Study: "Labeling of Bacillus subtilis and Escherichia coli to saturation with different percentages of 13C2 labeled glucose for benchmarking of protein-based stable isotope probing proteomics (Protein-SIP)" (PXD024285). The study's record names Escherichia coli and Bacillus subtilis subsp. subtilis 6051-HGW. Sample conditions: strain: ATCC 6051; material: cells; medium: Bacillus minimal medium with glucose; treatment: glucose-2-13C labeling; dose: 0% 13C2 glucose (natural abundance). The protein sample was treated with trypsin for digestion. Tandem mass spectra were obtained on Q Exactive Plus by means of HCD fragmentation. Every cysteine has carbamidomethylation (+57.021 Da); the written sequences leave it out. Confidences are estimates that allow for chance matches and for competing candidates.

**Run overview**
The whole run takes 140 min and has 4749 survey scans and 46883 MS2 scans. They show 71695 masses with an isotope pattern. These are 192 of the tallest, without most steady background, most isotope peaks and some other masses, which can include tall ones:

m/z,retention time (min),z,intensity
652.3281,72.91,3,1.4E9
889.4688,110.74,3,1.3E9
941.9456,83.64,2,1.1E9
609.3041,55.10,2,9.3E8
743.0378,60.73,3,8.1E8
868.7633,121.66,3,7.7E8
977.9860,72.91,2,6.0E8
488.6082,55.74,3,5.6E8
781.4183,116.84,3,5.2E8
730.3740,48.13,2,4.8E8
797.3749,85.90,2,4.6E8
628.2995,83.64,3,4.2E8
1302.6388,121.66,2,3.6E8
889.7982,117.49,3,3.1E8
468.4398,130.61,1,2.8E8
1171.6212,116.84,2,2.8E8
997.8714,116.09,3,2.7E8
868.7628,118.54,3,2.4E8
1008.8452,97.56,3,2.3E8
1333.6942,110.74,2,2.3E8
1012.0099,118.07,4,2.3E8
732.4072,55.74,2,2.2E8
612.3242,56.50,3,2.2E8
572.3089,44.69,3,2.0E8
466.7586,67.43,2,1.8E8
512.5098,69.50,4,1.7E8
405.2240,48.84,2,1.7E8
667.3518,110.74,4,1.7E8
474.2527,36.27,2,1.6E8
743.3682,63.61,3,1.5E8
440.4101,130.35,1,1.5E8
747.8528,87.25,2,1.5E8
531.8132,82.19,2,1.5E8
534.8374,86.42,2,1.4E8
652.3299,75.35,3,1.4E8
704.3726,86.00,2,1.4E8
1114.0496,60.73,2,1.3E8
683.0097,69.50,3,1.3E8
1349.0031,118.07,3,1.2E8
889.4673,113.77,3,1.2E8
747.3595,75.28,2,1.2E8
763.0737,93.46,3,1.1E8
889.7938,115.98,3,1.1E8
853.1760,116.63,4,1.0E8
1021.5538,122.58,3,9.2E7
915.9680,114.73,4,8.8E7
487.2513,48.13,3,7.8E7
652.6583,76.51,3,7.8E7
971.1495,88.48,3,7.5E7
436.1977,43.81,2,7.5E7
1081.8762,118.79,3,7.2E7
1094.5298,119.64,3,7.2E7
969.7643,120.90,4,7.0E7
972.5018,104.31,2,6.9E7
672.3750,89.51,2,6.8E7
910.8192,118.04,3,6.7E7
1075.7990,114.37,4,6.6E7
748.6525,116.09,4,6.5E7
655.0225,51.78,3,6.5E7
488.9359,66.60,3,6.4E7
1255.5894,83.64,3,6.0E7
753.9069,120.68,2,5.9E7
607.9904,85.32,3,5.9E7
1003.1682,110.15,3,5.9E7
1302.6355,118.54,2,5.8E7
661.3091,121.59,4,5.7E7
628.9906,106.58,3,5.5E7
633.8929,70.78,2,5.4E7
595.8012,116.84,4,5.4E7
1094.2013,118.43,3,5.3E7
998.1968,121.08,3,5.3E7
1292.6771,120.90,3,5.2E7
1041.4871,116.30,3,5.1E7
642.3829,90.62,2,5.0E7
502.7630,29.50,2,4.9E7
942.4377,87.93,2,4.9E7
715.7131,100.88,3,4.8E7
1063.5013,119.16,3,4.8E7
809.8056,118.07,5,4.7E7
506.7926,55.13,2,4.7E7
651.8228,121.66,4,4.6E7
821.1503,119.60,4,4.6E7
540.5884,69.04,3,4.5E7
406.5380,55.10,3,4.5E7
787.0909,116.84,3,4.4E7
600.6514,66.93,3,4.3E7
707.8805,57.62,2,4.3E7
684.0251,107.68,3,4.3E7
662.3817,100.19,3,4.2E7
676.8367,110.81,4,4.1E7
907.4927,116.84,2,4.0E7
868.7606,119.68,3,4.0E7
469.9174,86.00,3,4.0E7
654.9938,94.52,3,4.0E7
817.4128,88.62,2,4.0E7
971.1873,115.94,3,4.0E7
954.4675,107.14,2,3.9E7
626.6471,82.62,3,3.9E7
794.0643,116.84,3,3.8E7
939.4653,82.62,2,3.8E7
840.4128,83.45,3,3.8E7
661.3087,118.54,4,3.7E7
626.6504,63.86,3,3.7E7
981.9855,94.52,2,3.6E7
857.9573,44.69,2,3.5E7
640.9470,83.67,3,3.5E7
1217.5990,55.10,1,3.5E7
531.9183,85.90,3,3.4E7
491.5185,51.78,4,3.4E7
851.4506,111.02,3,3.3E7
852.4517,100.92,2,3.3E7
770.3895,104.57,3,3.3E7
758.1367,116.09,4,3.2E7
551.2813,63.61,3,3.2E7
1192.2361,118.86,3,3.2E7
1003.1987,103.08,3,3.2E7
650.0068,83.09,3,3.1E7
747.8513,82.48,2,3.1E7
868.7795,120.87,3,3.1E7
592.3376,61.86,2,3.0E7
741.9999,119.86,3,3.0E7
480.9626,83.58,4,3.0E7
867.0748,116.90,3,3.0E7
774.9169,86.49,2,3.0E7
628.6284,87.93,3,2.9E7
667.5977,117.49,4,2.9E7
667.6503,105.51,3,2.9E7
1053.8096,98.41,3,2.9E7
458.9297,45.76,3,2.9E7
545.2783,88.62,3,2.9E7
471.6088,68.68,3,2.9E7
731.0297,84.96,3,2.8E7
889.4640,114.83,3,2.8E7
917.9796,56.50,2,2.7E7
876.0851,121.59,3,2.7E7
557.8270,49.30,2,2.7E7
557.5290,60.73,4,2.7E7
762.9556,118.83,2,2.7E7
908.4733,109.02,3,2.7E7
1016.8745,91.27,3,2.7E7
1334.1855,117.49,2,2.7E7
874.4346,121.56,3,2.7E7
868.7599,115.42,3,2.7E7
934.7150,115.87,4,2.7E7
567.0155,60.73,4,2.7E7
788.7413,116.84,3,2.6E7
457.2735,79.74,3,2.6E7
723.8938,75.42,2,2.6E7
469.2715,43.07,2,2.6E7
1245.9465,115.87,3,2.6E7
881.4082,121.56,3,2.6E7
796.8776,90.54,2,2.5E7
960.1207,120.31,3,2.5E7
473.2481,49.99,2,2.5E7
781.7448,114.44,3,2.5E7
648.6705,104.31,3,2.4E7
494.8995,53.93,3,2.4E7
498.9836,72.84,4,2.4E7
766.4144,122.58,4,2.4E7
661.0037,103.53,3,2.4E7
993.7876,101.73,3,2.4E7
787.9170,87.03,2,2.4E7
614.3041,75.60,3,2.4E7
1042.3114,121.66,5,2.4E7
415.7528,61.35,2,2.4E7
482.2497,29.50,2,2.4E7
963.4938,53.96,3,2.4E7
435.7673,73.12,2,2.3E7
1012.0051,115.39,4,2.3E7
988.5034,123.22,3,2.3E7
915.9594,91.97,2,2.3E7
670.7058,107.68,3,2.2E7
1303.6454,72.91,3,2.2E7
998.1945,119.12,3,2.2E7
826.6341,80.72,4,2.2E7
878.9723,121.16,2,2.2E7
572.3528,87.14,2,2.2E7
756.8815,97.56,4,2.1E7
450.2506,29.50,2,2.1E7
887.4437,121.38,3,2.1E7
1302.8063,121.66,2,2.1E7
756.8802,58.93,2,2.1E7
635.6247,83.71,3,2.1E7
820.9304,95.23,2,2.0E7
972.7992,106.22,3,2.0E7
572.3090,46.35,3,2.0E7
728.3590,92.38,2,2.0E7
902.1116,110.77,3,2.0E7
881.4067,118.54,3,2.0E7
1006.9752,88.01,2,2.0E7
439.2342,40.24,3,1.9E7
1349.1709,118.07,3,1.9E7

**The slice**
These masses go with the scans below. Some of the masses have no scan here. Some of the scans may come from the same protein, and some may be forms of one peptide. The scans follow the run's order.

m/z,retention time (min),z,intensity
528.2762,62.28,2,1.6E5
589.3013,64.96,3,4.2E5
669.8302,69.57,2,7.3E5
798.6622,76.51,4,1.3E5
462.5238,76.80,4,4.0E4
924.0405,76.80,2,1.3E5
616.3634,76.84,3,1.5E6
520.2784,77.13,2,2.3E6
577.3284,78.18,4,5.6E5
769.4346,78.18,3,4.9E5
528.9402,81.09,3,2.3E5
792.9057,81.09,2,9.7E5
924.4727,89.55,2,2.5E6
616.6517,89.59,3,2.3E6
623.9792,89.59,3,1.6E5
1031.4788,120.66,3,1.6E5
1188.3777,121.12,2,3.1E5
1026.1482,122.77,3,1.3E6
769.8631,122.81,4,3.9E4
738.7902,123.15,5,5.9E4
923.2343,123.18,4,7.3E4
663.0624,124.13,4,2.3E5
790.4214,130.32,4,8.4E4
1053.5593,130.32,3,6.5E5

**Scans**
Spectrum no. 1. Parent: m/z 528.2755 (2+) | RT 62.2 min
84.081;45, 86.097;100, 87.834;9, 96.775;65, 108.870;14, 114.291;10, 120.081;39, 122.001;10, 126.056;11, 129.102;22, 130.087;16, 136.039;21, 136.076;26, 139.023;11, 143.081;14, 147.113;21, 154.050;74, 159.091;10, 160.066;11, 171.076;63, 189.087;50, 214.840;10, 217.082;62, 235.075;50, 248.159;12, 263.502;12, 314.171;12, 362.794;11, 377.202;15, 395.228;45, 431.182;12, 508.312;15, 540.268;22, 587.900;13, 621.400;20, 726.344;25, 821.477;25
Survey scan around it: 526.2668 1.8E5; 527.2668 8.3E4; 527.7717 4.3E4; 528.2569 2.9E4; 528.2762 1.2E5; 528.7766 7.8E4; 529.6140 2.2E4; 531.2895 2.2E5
Top hit: SM[Oxidation]AEIIFTK (prob. 0.99)
From: Cysteine desulfurase SufS (sufS, O32164)
Explained peaks:
84.081;45 (immonium K-NH3), 86.097;100 (immonium L/I), 87.834;9 (?), 96.775;65 (?), 108.870;14 (?), 114.291;10 (?), 120.081;39 (immonium F), 122.001;10 (?), 126.056;11 (?), 129.102;22 (y1-H2O), 130.087;16 (y1-NH3), 136.039;21 (?), 136.076;26 (?), 139.023;11 (?), 143.081;14 (?), 147.113;21 (y1), 154.050;74 (?), 159.091;10 (?), 160.066;11 (?), 171.076;63 (b2-CH4SO), 189.087;50 (?), 214.840;10 (?), 217.082;62 (?), 235.075;50 (b2), 248.159;12 (y2), 263.502;12 (?), 314.171;12 (int(AEI)), 362.794;11 (?), 377.202;15 (?), 395.228;45 (y3), 431.182;12 (?), 508.312;15 (y4), 540.268;22 (?), 587.900;13 (?), 621.400;20 (y5), 726.344;25 (?), 821.477;25 (y7)

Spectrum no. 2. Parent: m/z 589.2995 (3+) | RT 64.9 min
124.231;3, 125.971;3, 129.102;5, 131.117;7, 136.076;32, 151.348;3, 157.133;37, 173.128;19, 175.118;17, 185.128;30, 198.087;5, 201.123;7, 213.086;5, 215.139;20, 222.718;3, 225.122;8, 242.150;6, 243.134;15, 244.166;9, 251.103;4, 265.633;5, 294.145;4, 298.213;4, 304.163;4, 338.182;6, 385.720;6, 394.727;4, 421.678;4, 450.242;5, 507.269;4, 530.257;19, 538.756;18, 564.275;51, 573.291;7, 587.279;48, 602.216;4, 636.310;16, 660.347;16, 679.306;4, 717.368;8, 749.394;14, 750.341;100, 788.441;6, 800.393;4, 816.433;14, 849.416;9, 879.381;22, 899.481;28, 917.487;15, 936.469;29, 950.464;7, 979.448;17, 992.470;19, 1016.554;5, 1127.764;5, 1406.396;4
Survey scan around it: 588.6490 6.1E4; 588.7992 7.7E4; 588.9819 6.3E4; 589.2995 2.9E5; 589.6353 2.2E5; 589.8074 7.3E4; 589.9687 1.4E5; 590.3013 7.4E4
Top hit: FRQLDGVTVYGPEER (prob. 0.99)
From: Cysteine desulfurase SufS (sufS, O32164)
Explained peaks:
124.231;3 (?), 125.971;3 (?), 129.102;5 (?), 131.117;7 (?), 136.076;32 (immonium Y), 151.348;3 (?), 157.133;37 (?), 173.128;19 (int(VT-CO)), 175.118;17 (y1), 185.128;30 (?), 198.087;5 (?), 201.123;7 (int(VT)), 213.086;5 (?), 215.139;20 (?), 222.718;3 (?), 225.122;8 (?), 242.150;6 (int(QL)), 243.134;15 (?), 244.166;9 (?), 251.103;4 (?), 265.633;5 (y4++), 294.145;4 (y5++), 298.213;4 (?), 304.163;4 (y2), 338.182;6 (?), 385.720;6 (?), 394.727;4 (?), 421.678;4 (?), 450.242;5 (b8-H2O++), 507.269;4 (?), 530.257;19 (y4), 538.756;18 (?), 564.275;51 (?), 573.291;7 (?), 587.279;48 (y5), 602.216;4 (?), 636.310;16 (?), 660.347;16 (b5), 679.306;4 (?), 717.368;8 (b6), 749.394;14 (?), 750.341;100 (y6), 788.441;6 (a7), 800.393;4 (?), 816.433;14 (b7), 849.416;9 (y7), 879.381;22 (?), 899.481;28 (b8-H2O), 917.487;15 (b8), 936.469;29 (?), 950.464;7 (y8), 979.448;17 (?), 992.470;19 (?), 1016.554;5 (b9), 1127.764;5 (?), 1406.396;4 (?)
Likely also present: ALLEADPEYR, 2+, precursor 588.80. Ions: b2 185.128, b3 298.213, y2 338.182, y4 564.275, y5 679.306, y7 879.381, y8 992.470

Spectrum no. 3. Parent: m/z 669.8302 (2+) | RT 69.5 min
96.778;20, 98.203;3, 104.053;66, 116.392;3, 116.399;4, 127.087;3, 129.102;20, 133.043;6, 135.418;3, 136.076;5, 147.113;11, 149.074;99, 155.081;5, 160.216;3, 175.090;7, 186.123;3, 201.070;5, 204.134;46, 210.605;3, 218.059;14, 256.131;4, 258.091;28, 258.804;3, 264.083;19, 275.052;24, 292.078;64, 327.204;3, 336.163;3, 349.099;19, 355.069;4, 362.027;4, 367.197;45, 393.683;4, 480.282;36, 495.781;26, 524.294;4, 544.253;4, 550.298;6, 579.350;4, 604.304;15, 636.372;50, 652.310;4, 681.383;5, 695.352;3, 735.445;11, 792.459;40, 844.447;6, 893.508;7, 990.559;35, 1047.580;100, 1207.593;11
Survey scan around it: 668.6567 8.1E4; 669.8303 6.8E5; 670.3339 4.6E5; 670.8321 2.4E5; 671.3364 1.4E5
Top hit: MCGPTGVGVLYGK (prob. 0.99)
From: Cysteine desulfurase SufS (sufS, O32164)
Explained peaks:
96.778;20 (?), 98.203;3 (?), 104.053;66 (immonium M), 116.392;3 (?), 116.399;4 (?), 127.087;3 (int(GP-CO)), 129.102;20 (y1-H2O), 133.043;6 (immonium C(cam)), 135.418;3 (?), 136.076;5 (immonium Y), 147.113;11 (y1), 149.074;99 (?), 155.081;5 (int(GP)), 160.216;3 (?), 175.090;7 (?), 186.123;3 (y2-H2O), 201.070;5 (?), 204.134;46 (y2), 210.605;3 (?), 218.059;14 (int(CG)), 256.131;4 (int(GPT)), 258.091;28 (?), 258.804;3 (?), 264.083;19 (a2), 275.052;24 (?), 292.078;64 (b2), 327.204;3 (?), 336.163;3 (?), 349.099;19 (b3), 355.069;4 (?), 362.027;4 (?), 367.197;45 (y3), 393.683;4 (?), 480.282;36 (y4), 495.781;26 (y10++), 524.294;4 (y11++), 544.253;4 (?), 550.298;6 (?), 579.350;4 (y5), 604.304;15 (y12++), 636.372;50 (y6), 652.310;4 (?), 681.383;5 (?), 695.352;3 (?), 735.445;11 (y7), 792.459;40 (y8), 844.447;6 (?), 893.508;7 (y9), 990.559;35 (y10), 1047.580;100 (y11), 1207.593;11 (?)

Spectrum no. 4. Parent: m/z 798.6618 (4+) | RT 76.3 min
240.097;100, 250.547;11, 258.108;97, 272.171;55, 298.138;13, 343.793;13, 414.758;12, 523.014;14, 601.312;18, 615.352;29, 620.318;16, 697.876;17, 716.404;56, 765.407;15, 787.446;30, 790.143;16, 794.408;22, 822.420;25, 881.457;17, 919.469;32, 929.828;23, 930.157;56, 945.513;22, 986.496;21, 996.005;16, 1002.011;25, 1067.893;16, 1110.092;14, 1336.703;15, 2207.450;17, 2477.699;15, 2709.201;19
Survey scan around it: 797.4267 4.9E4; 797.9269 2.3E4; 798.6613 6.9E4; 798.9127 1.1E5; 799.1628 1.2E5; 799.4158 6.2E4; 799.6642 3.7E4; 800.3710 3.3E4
Top hit: EQFPILHQQVNGHDLVYLDSAATSQKPR (prob. 0.90)
From: Cysteine desulfurase SufS (sufS, O32164)
Explained peaks:
240.097;100 (b2-H2O), 250.547;11 (?), 258.108;97 (b2), 272.171;55 (y2), 298.138;13 (?), 343.793;13 (?), 414.758;12 (?), 523.014;14 (?), 601.312;18 (?), 615.352;29 (y5), 620.318;16 (?), 697.876;17 (?), 716.404;56 (y6), 765.407;15 (?), 787.446;30 (y7), 790.143;16 (?), 794.408;22 (parent-NH3++++), 822.420;25 (?), 881.457;17 (?), 919.469;32 (b16-H2O++), 929.828;23 (y25+++), 930.157;56 (y25+++ 13C), 945.513;22 (y9), 986.496;21 (y18++), 996.005;16 (?), 1002.011;25 (?), 1067.893;16 (?), 1110.092;14 (?), 1336.703;15 (y12), 2207.450;17 (?), 2477.699;15 (?), 2709.201;19 (?)

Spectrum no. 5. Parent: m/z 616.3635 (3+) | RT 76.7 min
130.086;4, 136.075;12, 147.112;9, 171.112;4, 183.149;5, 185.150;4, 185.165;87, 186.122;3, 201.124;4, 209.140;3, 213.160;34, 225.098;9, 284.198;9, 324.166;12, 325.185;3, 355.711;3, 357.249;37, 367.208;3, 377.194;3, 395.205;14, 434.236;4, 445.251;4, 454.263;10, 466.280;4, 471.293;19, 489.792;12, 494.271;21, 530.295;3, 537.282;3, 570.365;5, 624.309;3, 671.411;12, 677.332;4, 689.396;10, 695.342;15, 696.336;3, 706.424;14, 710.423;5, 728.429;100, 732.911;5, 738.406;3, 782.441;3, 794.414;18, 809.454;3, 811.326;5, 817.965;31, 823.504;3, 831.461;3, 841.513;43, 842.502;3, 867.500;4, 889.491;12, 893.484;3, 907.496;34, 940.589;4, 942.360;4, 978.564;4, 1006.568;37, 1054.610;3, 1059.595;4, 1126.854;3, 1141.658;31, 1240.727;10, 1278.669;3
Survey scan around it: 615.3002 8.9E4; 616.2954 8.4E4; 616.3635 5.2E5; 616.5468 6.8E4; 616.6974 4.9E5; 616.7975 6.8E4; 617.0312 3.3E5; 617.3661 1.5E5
Top hit: IVAVSHVSNVLGTVNPIK (prob. 0.99)
From: Cysteine desulfurase SufS (sufS, O32164)
Explained peaks:
130.086;4 (y1-NH3), 136.075;12 (?), 147.112;9 (y1), 171.112;4 (int(VA)), 183.149;5 (?), 185.150;4 (?), 185.165;87 (a2), 186.122;3 (?), 201.124;4 (int(TV)), 209.140;3 (?), 213.160;34 (b2), 225.098;9 (int(SH)), 284.198;9 (b3), 324.166;12 (int(VSH)), 325.185;3 (int(NPI)), 355.711;3 (y7-H2O++), 357.249;37 (y3), 367.208;3 (?), 377.194;3 (?), 395.205;14 (int(AVSH)), 434.236;4 (?), 445.251;4 (b9-H2O++), 454.263;10 (y4-NH3), 466.280;4 (?), 471.293;19 (y4), 489.792;12 (?), 494.271;21 (?), 530.295;3 (?), 537.282;3 (?), 570.365;5 (y5), 624.309;3 (?), 671.411;12 (y6), 677.332;4 (?), 689.396;10 (y13++), 695.342;15 (?), 696.336;3 (?), 706.424;14 (b7), 710.423;5 (y7-H2O), 728.429;100 (y7), 732.911;5 (y14++), 738.406;3 (?), 782.441;3 (y15++), 794.414;18 (?), 809.454;3 (y16-NH3++), 811.326;5 (?), 817.965;31 (y16++), 823.504;3 (y8-H2O), 831.461;3 (?), 841.513;43 (y8), 842.502;3 (?), 867.500;4 (y17++), 889.491;12 (b9-H2O), 893.484;3 (?), 907.496;34 (b9), 940.589;4 (y9), 942.360;4 (?), 978.564;4 (?), 1006.568;37 (b10), 1054.610;3 (?), 1059.595;4 (?), 1126.854;3 (?), 1141.658;31 (y11), 1240.727;10 (y12), 1278.669;3 (?)

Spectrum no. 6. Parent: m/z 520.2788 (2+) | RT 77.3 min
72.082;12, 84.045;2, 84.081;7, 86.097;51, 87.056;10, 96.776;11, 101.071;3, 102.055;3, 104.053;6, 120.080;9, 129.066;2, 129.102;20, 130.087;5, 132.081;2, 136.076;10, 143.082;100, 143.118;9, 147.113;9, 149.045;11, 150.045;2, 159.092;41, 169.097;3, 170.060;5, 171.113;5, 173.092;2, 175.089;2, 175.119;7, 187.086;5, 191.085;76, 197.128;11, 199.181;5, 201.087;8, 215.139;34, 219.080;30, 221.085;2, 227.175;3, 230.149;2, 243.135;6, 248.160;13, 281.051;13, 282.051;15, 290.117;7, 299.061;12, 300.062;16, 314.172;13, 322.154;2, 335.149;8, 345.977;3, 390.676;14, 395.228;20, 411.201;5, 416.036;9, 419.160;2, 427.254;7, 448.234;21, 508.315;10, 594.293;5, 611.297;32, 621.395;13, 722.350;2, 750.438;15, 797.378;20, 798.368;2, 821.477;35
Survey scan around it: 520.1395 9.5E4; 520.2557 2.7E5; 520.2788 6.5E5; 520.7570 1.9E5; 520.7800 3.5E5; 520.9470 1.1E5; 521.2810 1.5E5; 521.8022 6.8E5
Compared with scan 1, the neutral mass is about 15.99 Da lighter. The peaks in common include that scan's y1, y2, y3, y4, y5 and y7. Moved by the same mass: scan 1's b2 to 219.080.
Top hit: SMAEIIFTK (prob. 0.99)
From: Cysteine desulfurase SufS (sufS, O32164)
Explained peaks:
72.082;12 (?), 84.045;2 (immonium E-H2O), 84.081;7 (immonium K-NH3), 86.097;51 (immonium L/I), 87.056;10 (?), 96.776;11 (?), 101.071;3 (?), 102.055;3 (immonium E), 104.053;6 (immonium M), 120.080;9 (immonium F), 129.066;2 (?), 129.102;20 (y1-H2O), 130.087;5 (y1-NH3), 132.081;2 (?), 136.076;10 (?), 143.082;100 (?), 143.118;9 (?), 147.113;9 (y1), 149.045;11 (?), 150.045;2 (?), 159.092;41 (?), 169.097;3 (?), 170.060;5 (?), 171.113;5 (?), 173.092;2 (?), 175.089;2 (?), 175.119;7 (?), 187.086;5 (?), 191.085;76 (a2), 197.128;11 (?), 199.181;5 (?), 201.087;8 (?), 215.139;34 (?), 219.080;30 (b2), 221.085;2 (?), 227.175;3 (?), 230.149;2 (y2-H2O), 243.135;6 (?), 248.160;13 (y2), 281.051;13 (?), 282.051;15 (?), 290.117;7 (b3), 299.061;12 (?), 300.062;16 (?), 314.172;13 (int(AEI)), 322.154;2 (?), 335.149;8 (?), 345.977;3 (?), 390.676;14 (?), 395.228;20 (y3), 411.201;5 (?), 416.036;9 (?), 419.160;2 (b4), 427.254;7 (int(AEII)), 448.234;21 (?), 508.315;10 (y4), 594.293;5 (?), 611.297;32 (?), 621.395;13 (y5), 722.350;2 (?), 750.438;15 (y6), 797.378;20 (?), 798.368;2 (?), 821.477;35 (y7)

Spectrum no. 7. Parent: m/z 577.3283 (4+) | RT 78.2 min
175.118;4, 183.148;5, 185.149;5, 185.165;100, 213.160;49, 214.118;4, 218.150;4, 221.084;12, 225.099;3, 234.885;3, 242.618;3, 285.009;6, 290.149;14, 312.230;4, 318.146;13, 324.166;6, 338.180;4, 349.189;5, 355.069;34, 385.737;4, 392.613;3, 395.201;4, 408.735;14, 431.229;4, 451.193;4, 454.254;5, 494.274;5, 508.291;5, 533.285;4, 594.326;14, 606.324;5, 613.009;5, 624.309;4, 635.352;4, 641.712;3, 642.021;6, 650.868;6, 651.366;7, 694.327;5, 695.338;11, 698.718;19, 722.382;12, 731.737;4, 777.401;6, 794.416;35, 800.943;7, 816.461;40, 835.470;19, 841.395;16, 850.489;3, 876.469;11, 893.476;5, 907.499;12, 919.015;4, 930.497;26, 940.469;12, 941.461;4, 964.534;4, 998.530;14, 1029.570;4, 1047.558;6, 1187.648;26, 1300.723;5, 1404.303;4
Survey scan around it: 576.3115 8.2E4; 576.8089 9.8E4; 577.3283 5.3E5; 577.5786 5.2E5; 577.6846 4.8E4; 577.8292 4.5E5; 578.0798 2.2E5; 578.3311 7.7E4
Relative to scan 5, the neutral mass is about 459.22 Da heavier. Shared peaks include that scan's b2 and b9. Shifted by that mass: scan 5's y1 to 606.324 (y5 here), y3 to 816.461 (y7 here), y4 to 930.497 (y8 here), y5 to 1029.570 (y9 here), y7 to 1187.648 (y11 here).
Top hit: IVAVSHVSNVLGTVNPIKEMAK (prob. 0.99)
From: Cysteine desulfurase SufS (sufS, O32164)
Explained peaks:
175.118;4 (?), 183.148;5 (?), 185.149;5 (?), 185.165;100 (a2), 213.160;49 (b2), 214.118;4 (int(NV)), 218.150;4 (y2), 221.084;12 (?), 225.099;3 (int(SH)), 234.885;3 (?), 242.618;3 (?), 285.009;6 (?), 290.149;14 (?), 312.230;4 (?), 318.146;13 (?), 324.166;6 (int(VSH)), 338.180;4 (?), 349.189;5 (y3), 355.069;34 (?), 385.737;4 (?), 392.613;3 (?), 395.201;4 (int(AVSH)), 408.735;14 (y7++), 431.229;4 (?), 451.193;4 (?), 454.254;5 (b9++), 494.274;5 (?), 508.291;5 (?), 533.285;4 (?), 594.326;14 (y11++), 606.324;5 (y5), 613.009;5 (y17+++), 624.309;4 (?), 635.352;4 (?), 641.712;3 (?), 642.021;6 (y18+++), 650.868;6 (y12++), 651.366;7 (y12++ 13C), 694.327;5 (?), 695.338;11 (?), 698.718;19 (y20+++), 722.382;12 (?), 731.737;4 (y21+++), 777.401;6 (?), 794.416;35 (?), 800.943;7 (y15++), 816.461;40 (y7), 835.470;19 (?), 841.395;16 (?), 850.489;3 (y16++), 876.469;11 (?), 893.476;5 (?), 907.499;12 (b9), 919.015;4 (y17++), 930.497;26 (y8), 940.469;12 (?), 941.461;4 (?), 964.534;4 (?), 998.530;14 (?), 1029.570;4 (y9), 1047.558;6 (y20++), 1187.648;26 (y11), 1300.723;5 (y12), 1404.303;4 (?)

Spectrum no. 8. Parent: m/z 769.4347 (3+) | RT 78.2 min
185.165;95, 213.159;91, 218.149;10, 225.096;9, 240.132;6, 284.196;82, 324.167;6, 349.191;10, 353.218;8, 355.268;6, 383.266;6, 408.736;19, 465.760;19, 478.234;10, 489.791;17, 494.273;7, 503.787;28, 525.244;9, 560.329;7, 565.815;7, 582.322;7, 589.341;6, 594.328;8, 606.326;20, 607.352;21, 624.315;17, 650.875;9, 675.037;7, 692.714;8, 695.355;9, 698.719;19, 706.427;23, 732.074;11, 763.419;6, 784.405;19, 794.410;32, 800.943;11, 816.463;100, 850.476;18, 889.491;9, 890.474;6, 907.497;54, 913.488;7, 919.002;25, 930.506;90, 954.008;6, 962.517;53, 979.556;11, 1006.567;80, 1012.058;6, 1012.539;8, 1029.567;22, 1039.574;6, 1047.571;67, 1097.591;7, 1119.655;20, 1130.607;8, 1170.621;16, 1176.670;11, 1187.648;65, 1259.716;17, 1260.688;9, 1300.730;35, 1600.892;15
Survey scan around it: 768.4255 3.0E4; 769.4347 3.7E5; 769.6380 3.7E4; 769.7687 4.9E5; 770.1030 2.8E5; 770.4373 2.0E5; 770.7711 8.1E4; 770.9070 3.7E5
Same neutral mass as scan 7, in a different charge state and at about the same time. Shared peaks include that scan's y11++, y12, y12++, y15++, y16++, y17++, y20++ and y20+++.
Top hit: IVAVSHVSNVLGTVNPIKEMAK (prob. 0.99)
From: Cysteine desulfurase SufS (sufS, O32164)
Explained peaks:
185.165;95 (a2), 213.159;91 (b2), 218.149;10 (y2), 225.096;9 (int(SH)), 240.132;6 (?), 284.196;82 (b3), 324.167;6 (int(VSH)), 349.191;10 (y3), 353.218;8 (?), 355.268;6 (a4), 383.266;6 (b4), 408.736;19 (y7++), 465.760;19 (y8++), 478.234;10 (y4), 489.791;17 (?), 494.273;7 (?), 503.787;28 (b10++), 525.244;9 (?), 560.329;7 (b11++), 565.815;7 (y10++), 582.322;7 (?), 589.341;6 (b6-H2O), 594.328;8 (y11++), 606.326;20 (y5), 607.352;21 (b6), 624.315;17 (?), 650.875;9 (y12++), 675.037;7 (y19+++), 692.714;8 (?), 695.355;9 (?), 698.719;19 (y20+++), 706.427;23 (b7), 732.074;11 (?), 763.419;6 (?), 784.405;19 (?), 794.410;32 (?), 800.943;11 (y15++), 816.463;100 (y7), 850.476;18 (y16++), 889.491;9 (b9-H2O), 890.474;6 (b9-NH3), 907.497;54 (b9), 913.488;7 (y8-NH3), 919.002;25 (y17++), 930.506;90 (y8), 954.008;6 (y18-NH3++), 962.517;53 (y18++), 979.556;11 (b19++), 1006.567;80 (b10), 1012.058;6 (y19++), 1012.539;8 (y9-NH3), 1029.567;22 (y9), 1039.574;6 (?), 1047.571;67 (y20++), 1097.591;7 (?), 1119.655;20 (b11), 1130.607;8 (y10), 1170.621;16 (y11-NH3), 1176.670;11 (b12), 1187.648;65 (y11), 1259.716;17 (b13-H2O), 1260.688;9 (b13-NH3), 1300.730;35 (y12), 1600.892;15 (y15)

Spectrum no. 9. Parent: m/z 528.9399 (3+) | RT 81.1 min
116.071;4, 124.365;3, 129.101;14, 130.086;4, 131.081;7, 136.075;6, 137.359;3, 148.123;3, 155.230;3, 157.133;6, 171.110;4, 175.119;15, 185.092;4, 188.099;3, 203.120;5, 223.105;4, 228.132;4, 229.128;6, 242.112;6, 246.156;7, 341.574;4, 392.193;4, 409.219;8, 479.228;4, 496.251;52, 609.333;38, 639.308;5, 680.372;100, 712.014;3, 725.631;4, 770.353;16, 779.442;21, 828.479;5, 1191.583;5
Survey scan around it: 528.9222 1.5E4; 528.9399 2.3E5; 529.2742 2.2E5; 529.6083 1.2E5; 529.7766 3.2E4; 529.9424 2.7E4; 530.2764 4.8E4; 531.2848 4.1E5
Top hit: GTTTSLNMVALSYAR (prob. 0.99)
From: Cysteine desulfurase SufS (sufS, O32164)
Explained peaks:
116.071;4 (?), 124.365;3 (?), 129.101;14 (?), 130.086;4 (?), 131.081;7 (a2), 136.075;6 (immonium Y), 137.359;3 (?), 148.123;3 (?), 155.230;3 (?), 157.133;6 (?), 171.110;4 (?), 175.119;15 (y1), 185.092;4 (?), 188.099;3 (?), 203.120;5 (?), 223.105;4 (?), 228.132;4 (int(LN)), 229.128;6 (y2-NH3), 242.112;6 (b3-H2O), 246.156;7 (y2), 341.574;4 (?), 392.193;4 (y3-NH3), 409.219;8 (y3), 479.228;4 (y4-NH3), 496.251;52 (y4), 609.333;38 (y5), 639.308;5 (?), 680.372;100 (y6), 712.014;3 (?), 725.631;4 (?), 770.353;16 (?), 779.442;21 (y7), 828.479;5 (?), 1191.583;5 (?)

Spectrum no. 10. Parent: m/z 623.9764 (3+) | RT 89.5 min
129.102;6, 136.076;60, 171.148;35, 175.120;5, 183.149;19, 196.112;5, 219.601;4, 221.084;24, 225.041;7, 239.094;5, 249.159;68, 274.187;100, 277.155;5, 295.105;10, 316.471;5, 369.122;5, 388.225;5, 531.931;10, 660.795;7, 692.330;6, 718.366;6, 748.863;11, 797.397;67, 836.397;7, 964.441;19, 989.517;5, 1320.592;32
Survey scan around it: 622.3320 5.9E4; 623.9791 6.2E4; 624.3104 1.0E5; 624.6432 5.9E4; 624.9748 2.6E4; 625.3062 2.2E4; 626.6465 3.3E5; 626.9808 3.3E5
Top hit: YIPLQEDGTISLEDVR + a sodium ion in place of a proton (+21.982 Da) (site open) (prob. 0.40) or something else (prob. 0.60)
From: Cysteine desulfurase SufS (sufS, O32164), if the peptide is right
Explained peaks:
129.102;6 (?), 136.076;60 (immonium Y), 171.148;35 (?), 175.120;5 (y1), 183.149;19 (?), 196.112;5 (?), 219.601;4 (?), 221.084;24 (?), 225.041;7 (?), 239.094;5 (?), 249.159;68 (a2), 274.187;100 (y2), 277.155;5 (b2), 295.105;10 (?), 316.471;5 (?), 369.122;5 (?), 388.225;5 (?), 531.931;10 (y14+++), 660.795;7 (?), 692.330;6 (y12++), 718.366;6 (y6), 748.863;11 (y13++), 797.397;67 (y14++), 836.397;7 (?), 964.441;19 (?), 989.517;5 (y9), 1320.592;32 (?)

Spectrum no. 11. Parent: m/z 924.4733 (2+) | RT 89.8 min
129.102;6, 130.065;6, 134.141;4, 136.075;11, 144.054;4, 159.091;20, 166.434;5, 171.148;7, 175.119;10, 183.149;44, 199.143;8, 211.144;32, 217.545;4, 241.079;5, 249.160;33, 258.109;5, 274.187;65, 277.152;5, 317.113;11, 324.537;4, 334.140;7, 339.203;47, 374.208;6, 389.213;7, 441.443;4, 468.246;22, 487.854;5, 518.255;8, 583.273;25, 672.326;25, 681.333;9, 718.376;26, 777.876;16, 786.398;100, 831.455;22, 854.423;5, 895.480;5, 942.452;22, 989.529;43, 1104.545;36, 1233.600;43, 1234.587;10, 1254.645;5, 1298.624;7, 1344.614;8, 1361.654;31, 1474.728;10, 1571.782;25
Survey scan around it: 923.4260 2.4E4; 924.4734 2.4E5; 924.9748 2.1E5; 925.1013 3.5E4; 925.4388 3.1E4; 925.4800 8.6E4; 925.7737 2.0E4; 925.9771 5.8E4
Top hit: YIPLQEDGTISLEDVR (prob. 0.99)
From: Cysteine desulfurase SufS (sufS, O32164)
Explained peaks:
129.102;6 (?), 130.065;6 (?), 134.141;4 (?), 136.075;11 (immonium Y), 144.054;4 (?), 159.091;20 (?), 166.434;5 (?), 171.148;7 (?), 175.119;10 (y1), 183.149;44 (int(IP-CO)), 199.143;8 (?), 211.144;32 (int(IP)), 217.545;4 (?), 241.079;5 (?), 249.160;33 (a2), 258.109;5 (int(QE)), 274.187;65 (y2), 277.152;5 (b2), 317.113;11 (?), 324.537;4 (?), 334.140;7 (?), 339.203;47 (int(PLQ)), 374.208;6 (b3), 389.213;7 (y3), 441.443;4 (?), 468.246;22 (int(PLQE)), 487.854;5 (?), 518.255;8 (y4), 583.273;25 (int(PLQED)), 672.326;25 (y12-H2O++), 681.333;9 (y12++), 718.376;26 (y6), 777.876;16 (y14-NH3++), 786.398;100 (y14++), 831.455;22 (y7), 854.423;5 (?), 895.480;5 (?), 942.452;22 (?), 989.529;43 (y9), 1104.545;36 (y10), 1233.600;43 (y11), 1234.587;10 (?), 1254.645;5 (?), 1298.624;7 (?), 1344.614;8 (y12-NH3), 1361.654;31 (y12), 1474.728;10 (y13), 1571.782;25 (y14)

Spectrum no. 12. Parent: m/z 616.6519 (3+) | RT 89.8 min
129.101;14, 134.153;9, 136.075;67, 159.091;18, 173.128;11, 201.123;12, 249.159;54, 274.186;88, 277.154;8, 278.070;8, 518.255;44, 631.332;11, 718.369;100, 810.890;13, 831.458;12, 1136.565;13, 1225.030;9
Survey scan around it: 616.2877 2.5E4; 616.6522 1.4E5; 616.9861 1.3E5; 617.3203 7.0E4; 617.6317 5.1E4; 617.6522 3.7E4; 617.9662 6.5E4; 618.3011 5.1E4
Same neutral mass as scan 11, in a different charge state and at about the same time. Recurring here: scan 11's b2, y2, y4, y6 and y7.
Top hit: YIPLQEDGTISLEDVR (prob. 0.90)
From: Cysteine desulfurase SufS (sufS, O32164)
Explained peaks:
129.101;14 (?), 134.153;9 (?), 136.075;67 (immonium Y), 159.091;18 (?), 173.128;11 (int(IS-CO)), 201.123;12 (int(IS)), 249.159;54 (a2), 274.186;88 (y2), 277.154;8 (b2), 278.070;8 (?), 518.255;44 (y4), 631.332;11 (?), 718.369;100 (y6), 810.890;13 (?), 831.458;12 (y7), 1136.565;13 (?), 1225.030;9 (?)

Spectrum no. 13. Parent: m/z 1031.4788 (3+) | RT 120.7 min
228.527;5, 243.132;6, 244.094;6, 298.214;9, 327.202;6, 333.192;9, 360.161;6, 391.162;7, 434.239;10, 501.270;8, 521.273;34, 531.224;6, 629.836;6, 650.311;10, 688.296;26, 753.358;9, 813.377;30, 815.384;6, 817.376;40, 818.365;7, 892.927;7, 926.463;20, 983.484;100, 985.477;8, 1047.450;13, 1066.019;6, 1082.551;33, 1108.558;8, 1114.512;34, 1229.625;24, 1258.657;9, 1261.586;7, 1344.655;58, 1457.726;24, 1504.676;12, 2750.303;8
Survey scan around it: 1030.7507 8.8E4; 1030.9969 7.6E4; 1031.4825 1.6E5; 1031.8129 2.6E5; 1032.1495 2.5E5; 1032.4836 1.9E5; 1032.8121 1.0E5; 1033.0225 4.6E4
Top hit: ALLENM[Oxidation]EPAEFGGEMIDFVGLYESTWK (prob. 0.99)
From: Cysteine desulfurase SufS (sufS, O32164)
Explained peaks:
228.527;5 (?), 243.132;6 (int(LE)), 244.094;6 (int(EN)), 298.214;9 (b3), 327.202;6 (?), 333.192;9 (y2), 360.161;6 (int(MID)), 391.162;7 (int(EFGG)), 434.239;10 (y3), 501.270;8 (?), 521.273;34 (y4), 531.224;6 (?), 629.836;6 (?), 650.311;10 (y5), 688.296;26 (?), 753.358;9 (?), 813.377;30 (y6), 815.384;6 (?), 817.376;40 (b7), 818.365;7 (?), 892.927;7 (?), 926.463;20 (y7), 983.484;100 (y8), 985.477;8 (b9), 1047.450;13 (?), 1066.019;6 (?), 1082.551;33 (y9), 1108.558;8 (?), 1114.512;34 (b10), 1229.625;24 (y10), 1258.657;9 (?), 1261.586;7 (b11), 1344.655;58 (y11), 1457.726;24 (y12), 1504.676;12 (b14), 2750.303;8 (?)

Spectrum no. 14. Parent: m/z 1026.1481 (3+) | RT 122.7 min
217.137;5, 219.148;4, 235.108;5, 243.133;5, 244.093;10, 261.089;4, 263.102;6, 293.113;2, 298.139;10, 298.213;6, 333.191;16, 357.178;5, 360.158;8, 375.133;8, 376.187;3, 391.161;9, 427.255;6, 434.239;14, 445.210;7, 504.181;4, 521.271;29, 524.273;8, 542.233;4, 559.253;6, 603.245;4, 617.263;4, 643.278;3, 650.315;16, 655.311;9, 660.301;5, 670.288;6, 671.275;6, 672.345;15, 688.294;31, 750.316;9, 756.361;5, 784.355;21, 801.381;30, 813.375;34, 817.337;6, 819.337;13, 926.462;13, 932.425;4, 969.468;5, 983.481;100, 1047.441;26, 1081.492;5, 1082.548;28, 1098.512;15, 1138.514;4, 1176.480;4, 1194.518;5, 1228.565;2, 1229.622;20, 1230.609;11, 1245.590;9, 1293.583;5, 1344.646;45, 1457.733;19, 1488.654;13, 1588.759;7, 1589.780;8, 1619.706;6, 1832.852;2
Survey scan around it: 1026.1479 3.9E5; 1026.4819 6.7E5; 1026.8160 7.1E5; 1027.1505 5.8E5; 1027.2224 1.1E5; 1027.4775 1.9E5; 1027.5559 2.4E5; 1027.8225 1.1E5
Against scan 13, the neutral mass is about 15.99 Da lighter. The peaks in common include that scan's y5, y6, y7, y8, y9, y10, y11 and y12. Moved by the same mass: that scan's b7 to 801.381, b9 to 969.468, b10 to 1098.512, b11 to 1245.590, b14 to 1488.654.
Top hit: ALLENMEPAEFGGEMIDFVGLYESTWK (prob. 0.99)
From: Cysteine desulfurase SufS (sufS, O32164)
Explained peaks:
217.137;5 (?), 219.148;4 (?), 235.108;5 (int(DF-CO)), 243.133;5 (int(LE)), 244.093;10 (int(EN)), 261.089;4 (int(ME)), 263.102;6 (int(DF)), 293.113;2 (int(YE)), 298.139;10 (int(EPA)), 298.213;6 (b3), 333.191;16 (y2), 357.178;5 (int(LEN)), 360.158;8 (int(MID)), 375.133;8 (int(ENM)), 376.187;3 (int(IDF)), 391.161;9 (int(EFGG)), 427.255;6 (b4), 434.239;14 (y3), 445.210;7 (int(PAEF)), 504.181;4 (?), 521.271;29 (y4), 524.273;8 (b5-NH3), 542.233;4 (?), 559.253;6 (int(PAEFGG)), 603.245;4 (?), 617.263;4 (?), 643.278;3 (?), 650.315;16 (y5), 655.311;9 (b6-NH3), 660.301;5 (?), 670.288;6 (?), 671.275;6 (?), 672.345;15 (b6), 688.294;31 (?), 750.316;9 (?), 756.361;5 (?), 784.355;21 (b7-NH3), 801.381;30 (b7), 813.375;34 (y6), 817.337;6 (?), 819.337;13 (?), 926.462;13 (y7), 932.425;4 (?), 969.468;5 (b9), 983.481;100 (y8), 1047.441;26 (?), 1081.492;5 (b10-NH3), 1082.548;28 (y9), 1098.512;15 (b10), 1138.514;4 (?), 1176.480;4 (?), 1194.518;5 (?), 1228.565;2 (b11-NH3), 1229.622;20 (y10), 1230.609;11 (?), 1245.590;9 (b11), 1293.583;5 (?), 1344.646;45 (y11), 1457.733;19 (y12), 1488.654;13 (b14), 1588.759;7 (y13), 1589.780;8 (?), 1619.706;6 (b15), 1832.852;2 (?)

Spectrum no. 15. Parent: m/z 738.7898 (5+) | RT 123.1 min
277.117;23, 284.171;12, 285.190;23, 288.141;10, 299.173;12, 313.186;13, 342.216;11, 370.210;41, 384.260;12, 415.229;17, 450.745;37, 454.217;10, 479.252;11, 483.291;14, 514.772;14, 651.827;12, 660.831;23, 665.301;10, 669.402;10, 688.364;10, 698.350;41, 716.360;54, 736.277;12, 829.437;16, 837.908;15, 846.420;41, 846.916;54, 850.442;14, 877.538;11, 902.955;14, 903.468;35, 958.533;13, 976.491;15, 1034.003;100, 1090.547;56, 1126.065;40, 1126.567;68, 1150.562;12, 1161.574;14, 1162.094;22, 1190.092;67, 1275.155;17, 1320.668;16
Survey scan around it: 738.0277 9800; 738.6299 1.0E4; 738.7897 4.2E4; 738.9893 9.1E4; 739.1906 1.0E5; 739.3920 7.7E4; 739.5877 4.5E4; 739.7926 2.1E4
Top hit: FEAGTPIIAGAIGLGAAIDFLEEIGLDEISRHEHK (prob. 0.90)
From: Cysteine desulfurase SufS (sufS, O32164)
Explained peaks:
277.117;23 (b2), 284.171;12 (y2), 285.190;23 (?), 288.141;10 (?), 299.173;12 (?), 313.186;13 (int(IAGA)), 342.216;11 (?), 370.210;41 (?), 384.260;12 (?), 415.229;17 (?), 450.745;37 (?), 454.217;10 (?), 479.252;11 (?), 483.291;14 (?), 514.772;14 (?), 651.827;12 (y11-H2O++), 660.831;23 (y11++), 665.301;10 (?), 669.402;10 (?), 688.364;10 (y5-H2O), 698.350;41 (b7-H2O), 716.360;54 (b7), 736.277;12 (?), 829.437;16 (b8), 837.908;15 (y14-NH3++), 846.420;41 (y14++), 846.916;54 (y14++ 13C), 850.442;14 (y23+++), 877.538;11 (?), 902.955;14 (y15++), 903.468;35 (?), 958.533;13 (?), 976.491;15 (y16++), 1034.003;100 (y17++), 1090.547;56 (y18++), 1126.065;40 (y19++), 1126.567;68 (y19++ 13C), 1150.562;12 (y9), 1161.574;14 (y20++), 1162.094;22 (?), 1190.092;67 (y21++), 1275.155;17 (y23++), 1320.668;16 (y11)

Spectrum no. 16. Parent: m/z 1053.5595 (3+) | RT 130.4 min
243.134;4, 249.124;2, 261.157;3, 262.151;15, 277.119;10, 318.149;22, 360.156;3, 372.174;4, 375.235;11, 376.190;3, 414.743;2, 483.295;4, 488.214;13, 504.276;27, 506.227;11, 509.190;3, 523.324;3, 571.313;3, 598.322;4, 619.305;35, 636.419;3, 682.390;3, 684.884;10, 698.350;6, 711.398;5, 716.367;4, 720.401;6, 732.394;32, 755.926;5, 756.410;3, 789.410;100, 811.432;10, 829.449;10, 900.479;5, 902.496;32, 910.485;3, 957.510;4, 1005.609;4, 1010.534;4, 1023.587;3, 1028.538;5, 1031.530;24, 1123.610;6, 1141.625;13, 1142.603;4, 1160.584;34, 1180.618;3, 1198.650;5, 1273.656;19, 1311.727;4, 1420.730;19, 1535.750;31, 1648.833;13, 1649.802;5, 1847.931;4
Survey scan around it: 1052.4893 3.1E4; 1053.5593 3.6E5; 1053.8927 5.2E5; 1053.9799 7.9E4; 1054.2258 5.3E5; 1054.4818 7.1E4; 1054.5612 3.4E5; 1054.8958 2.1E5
Compared with scan 15, this peptide measures about 531.26 Da lighter. The peaks in common include scan 15's b2, b7 and b8. Moved by the same mass: that scan's y9 to 619.305 (y5 here), y11 to 789.410 (y7 here).
Top hit: FEAGTPIIAGAIGLGAAIDFLEEIGLDEISR (prob. 0.99)
From: Cysteine desulfurase SufS (sufS, O32164)
Explained peaks:
243.134;4 (int(LE)), 249.124;2 (a2), 261.157;3 (?), 262.151;15 (y2), 277.119;10 (b2), 318.149;22 (?), 360.156;3 (?), 372.174;4 (int(LEE)), 375.235;11 (y3), 376.190;3 (int(IDF)), 414.743;2 (?), 483.295;4 (?), 488.214;13 (b5-H2O), 504.276;27 (y4), 506.227;11 (b5), 509.190;3 (?), 523.324;3 (int(PIIAGA)), 571.313;3 (?), 598.322;4 (?), 619.305;35 (y5), 636.419;3 (?), 682.390;3 (?), 684.884;10 (?), 698.350;6 (b7-H2O), 711.398;5 (?), 716.367;4 (b7), 720.401;6 (?), 732.394;32 (y6), 755.926;5 (?), 756.410;3 (?), 789.410;100 (y7), 811.432;10 (b8-H2O), 829.449;10 (b8), 900.479;5 (b9), 902.496;32 (y8), 910.485;3 (?), 957.510;4 (b10), 1005.609;4 (?), 1010.534;4 (b11-H2O), 1023.587;3 (?), 1028.538;5 (b11), 1031.530;24 (y9), 1123.610;6 (b12-H2O), 1141.625;13 (b12), 1142.603;4 (?), 1160.584;34 (y10), 1180.618;3 (b13-H2O), 1198.650;5 (b13), 1273.656;19 (y11), 1311.727;4 (b14), 1420.730;19 (y12), 1535.750;31 (y13), 1648.833;13 (y14), 1649.802;5 (?), 1847.931;4 (y17)

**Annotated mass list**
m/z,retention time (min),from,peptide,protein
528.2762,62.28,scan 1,SM[Oxidation]AEIIFTK,sufS
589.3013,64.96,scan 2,FRQLDGVTVYGPEER,sufS
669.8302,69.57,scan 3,MCGPTGVGVLYGK,sufS
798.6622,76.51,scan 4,EQFPILHQQVNGHDLVYLDSAATSQKPR,sufS
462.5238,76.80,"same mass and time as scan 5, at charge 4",IVAVSHVSNVLGTVNPIK,sufS
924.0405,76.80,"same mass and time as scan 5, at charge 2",IVAVSHVSNVLGTVNPIK,sufS
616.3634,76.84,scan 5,IVAVSHVSNVLGTVNPIK,sufS
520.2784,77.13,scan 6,SMAEIIFTK,sufS
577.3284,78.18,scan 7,IVAVSHVSNVLGTVNPIKEMAK,sufS
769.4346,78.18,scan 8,IVAVSHVSNVLGTVNPIKEMAK,sufS
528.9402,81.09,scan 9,GTTTSLNMVALSYAR,sufS
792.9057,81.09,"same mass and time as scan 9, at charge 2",GTTTSLNMVALSYAR,sufS
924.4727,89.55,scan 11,YIPLQEDGTISLEDVR,sufS
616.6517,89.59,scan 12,YIPLQEDGTISLEDVR,sufS
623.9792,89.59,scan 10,YIPLQEDGTISLEDVR with a sodium ion in place of a proton (+21.982 Da); the site is not settled (only a guess),"sufS, if the peptide is right"
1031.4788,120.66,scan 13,ALLENM[Oxidation]EPAEFGGEMIDFVGLYESTWK,sufS
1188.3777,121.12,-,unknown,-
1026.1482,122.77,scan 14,ALLENMEPAEFGGEMIDFVGLYESTWK,sufS
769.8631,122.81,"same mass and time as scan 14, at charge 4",ALLENMEPAEFGGEMIDFVGLYESTWK,sufS
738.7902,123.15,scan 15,FEAGTPIIAGAIGLGAAIDFLEEIGLDEISRHEHK,sufS
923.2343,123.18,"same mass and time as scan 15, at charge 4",FEAGTPIIAGAIGLGAAIDFLEEIGLDEISRHEHK,sufS
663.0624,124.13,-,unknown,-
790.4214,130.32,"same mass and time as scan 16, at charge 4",FEAGTPIIAGAIGLGAAIDFLEEIGLDEISR,sufS
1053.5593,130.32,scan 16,FEAGTPIIAGAIGLGAAIDFLEEIGLDEISR,sufS

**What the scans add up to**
- Scans 1, 2, 3, 4, 5, 6, 7, 8, 9, 11, 12, 13, 14, 15 and 16: 11 peptides of Cysteine desulfurase SufS (sufS, O32164). These scans cover residues 8-35, 82-105, 141-156, 165-186, 225-237, 239-265, 271-305 and 314-328 of its 406 residues. Scan 10 may belong here too.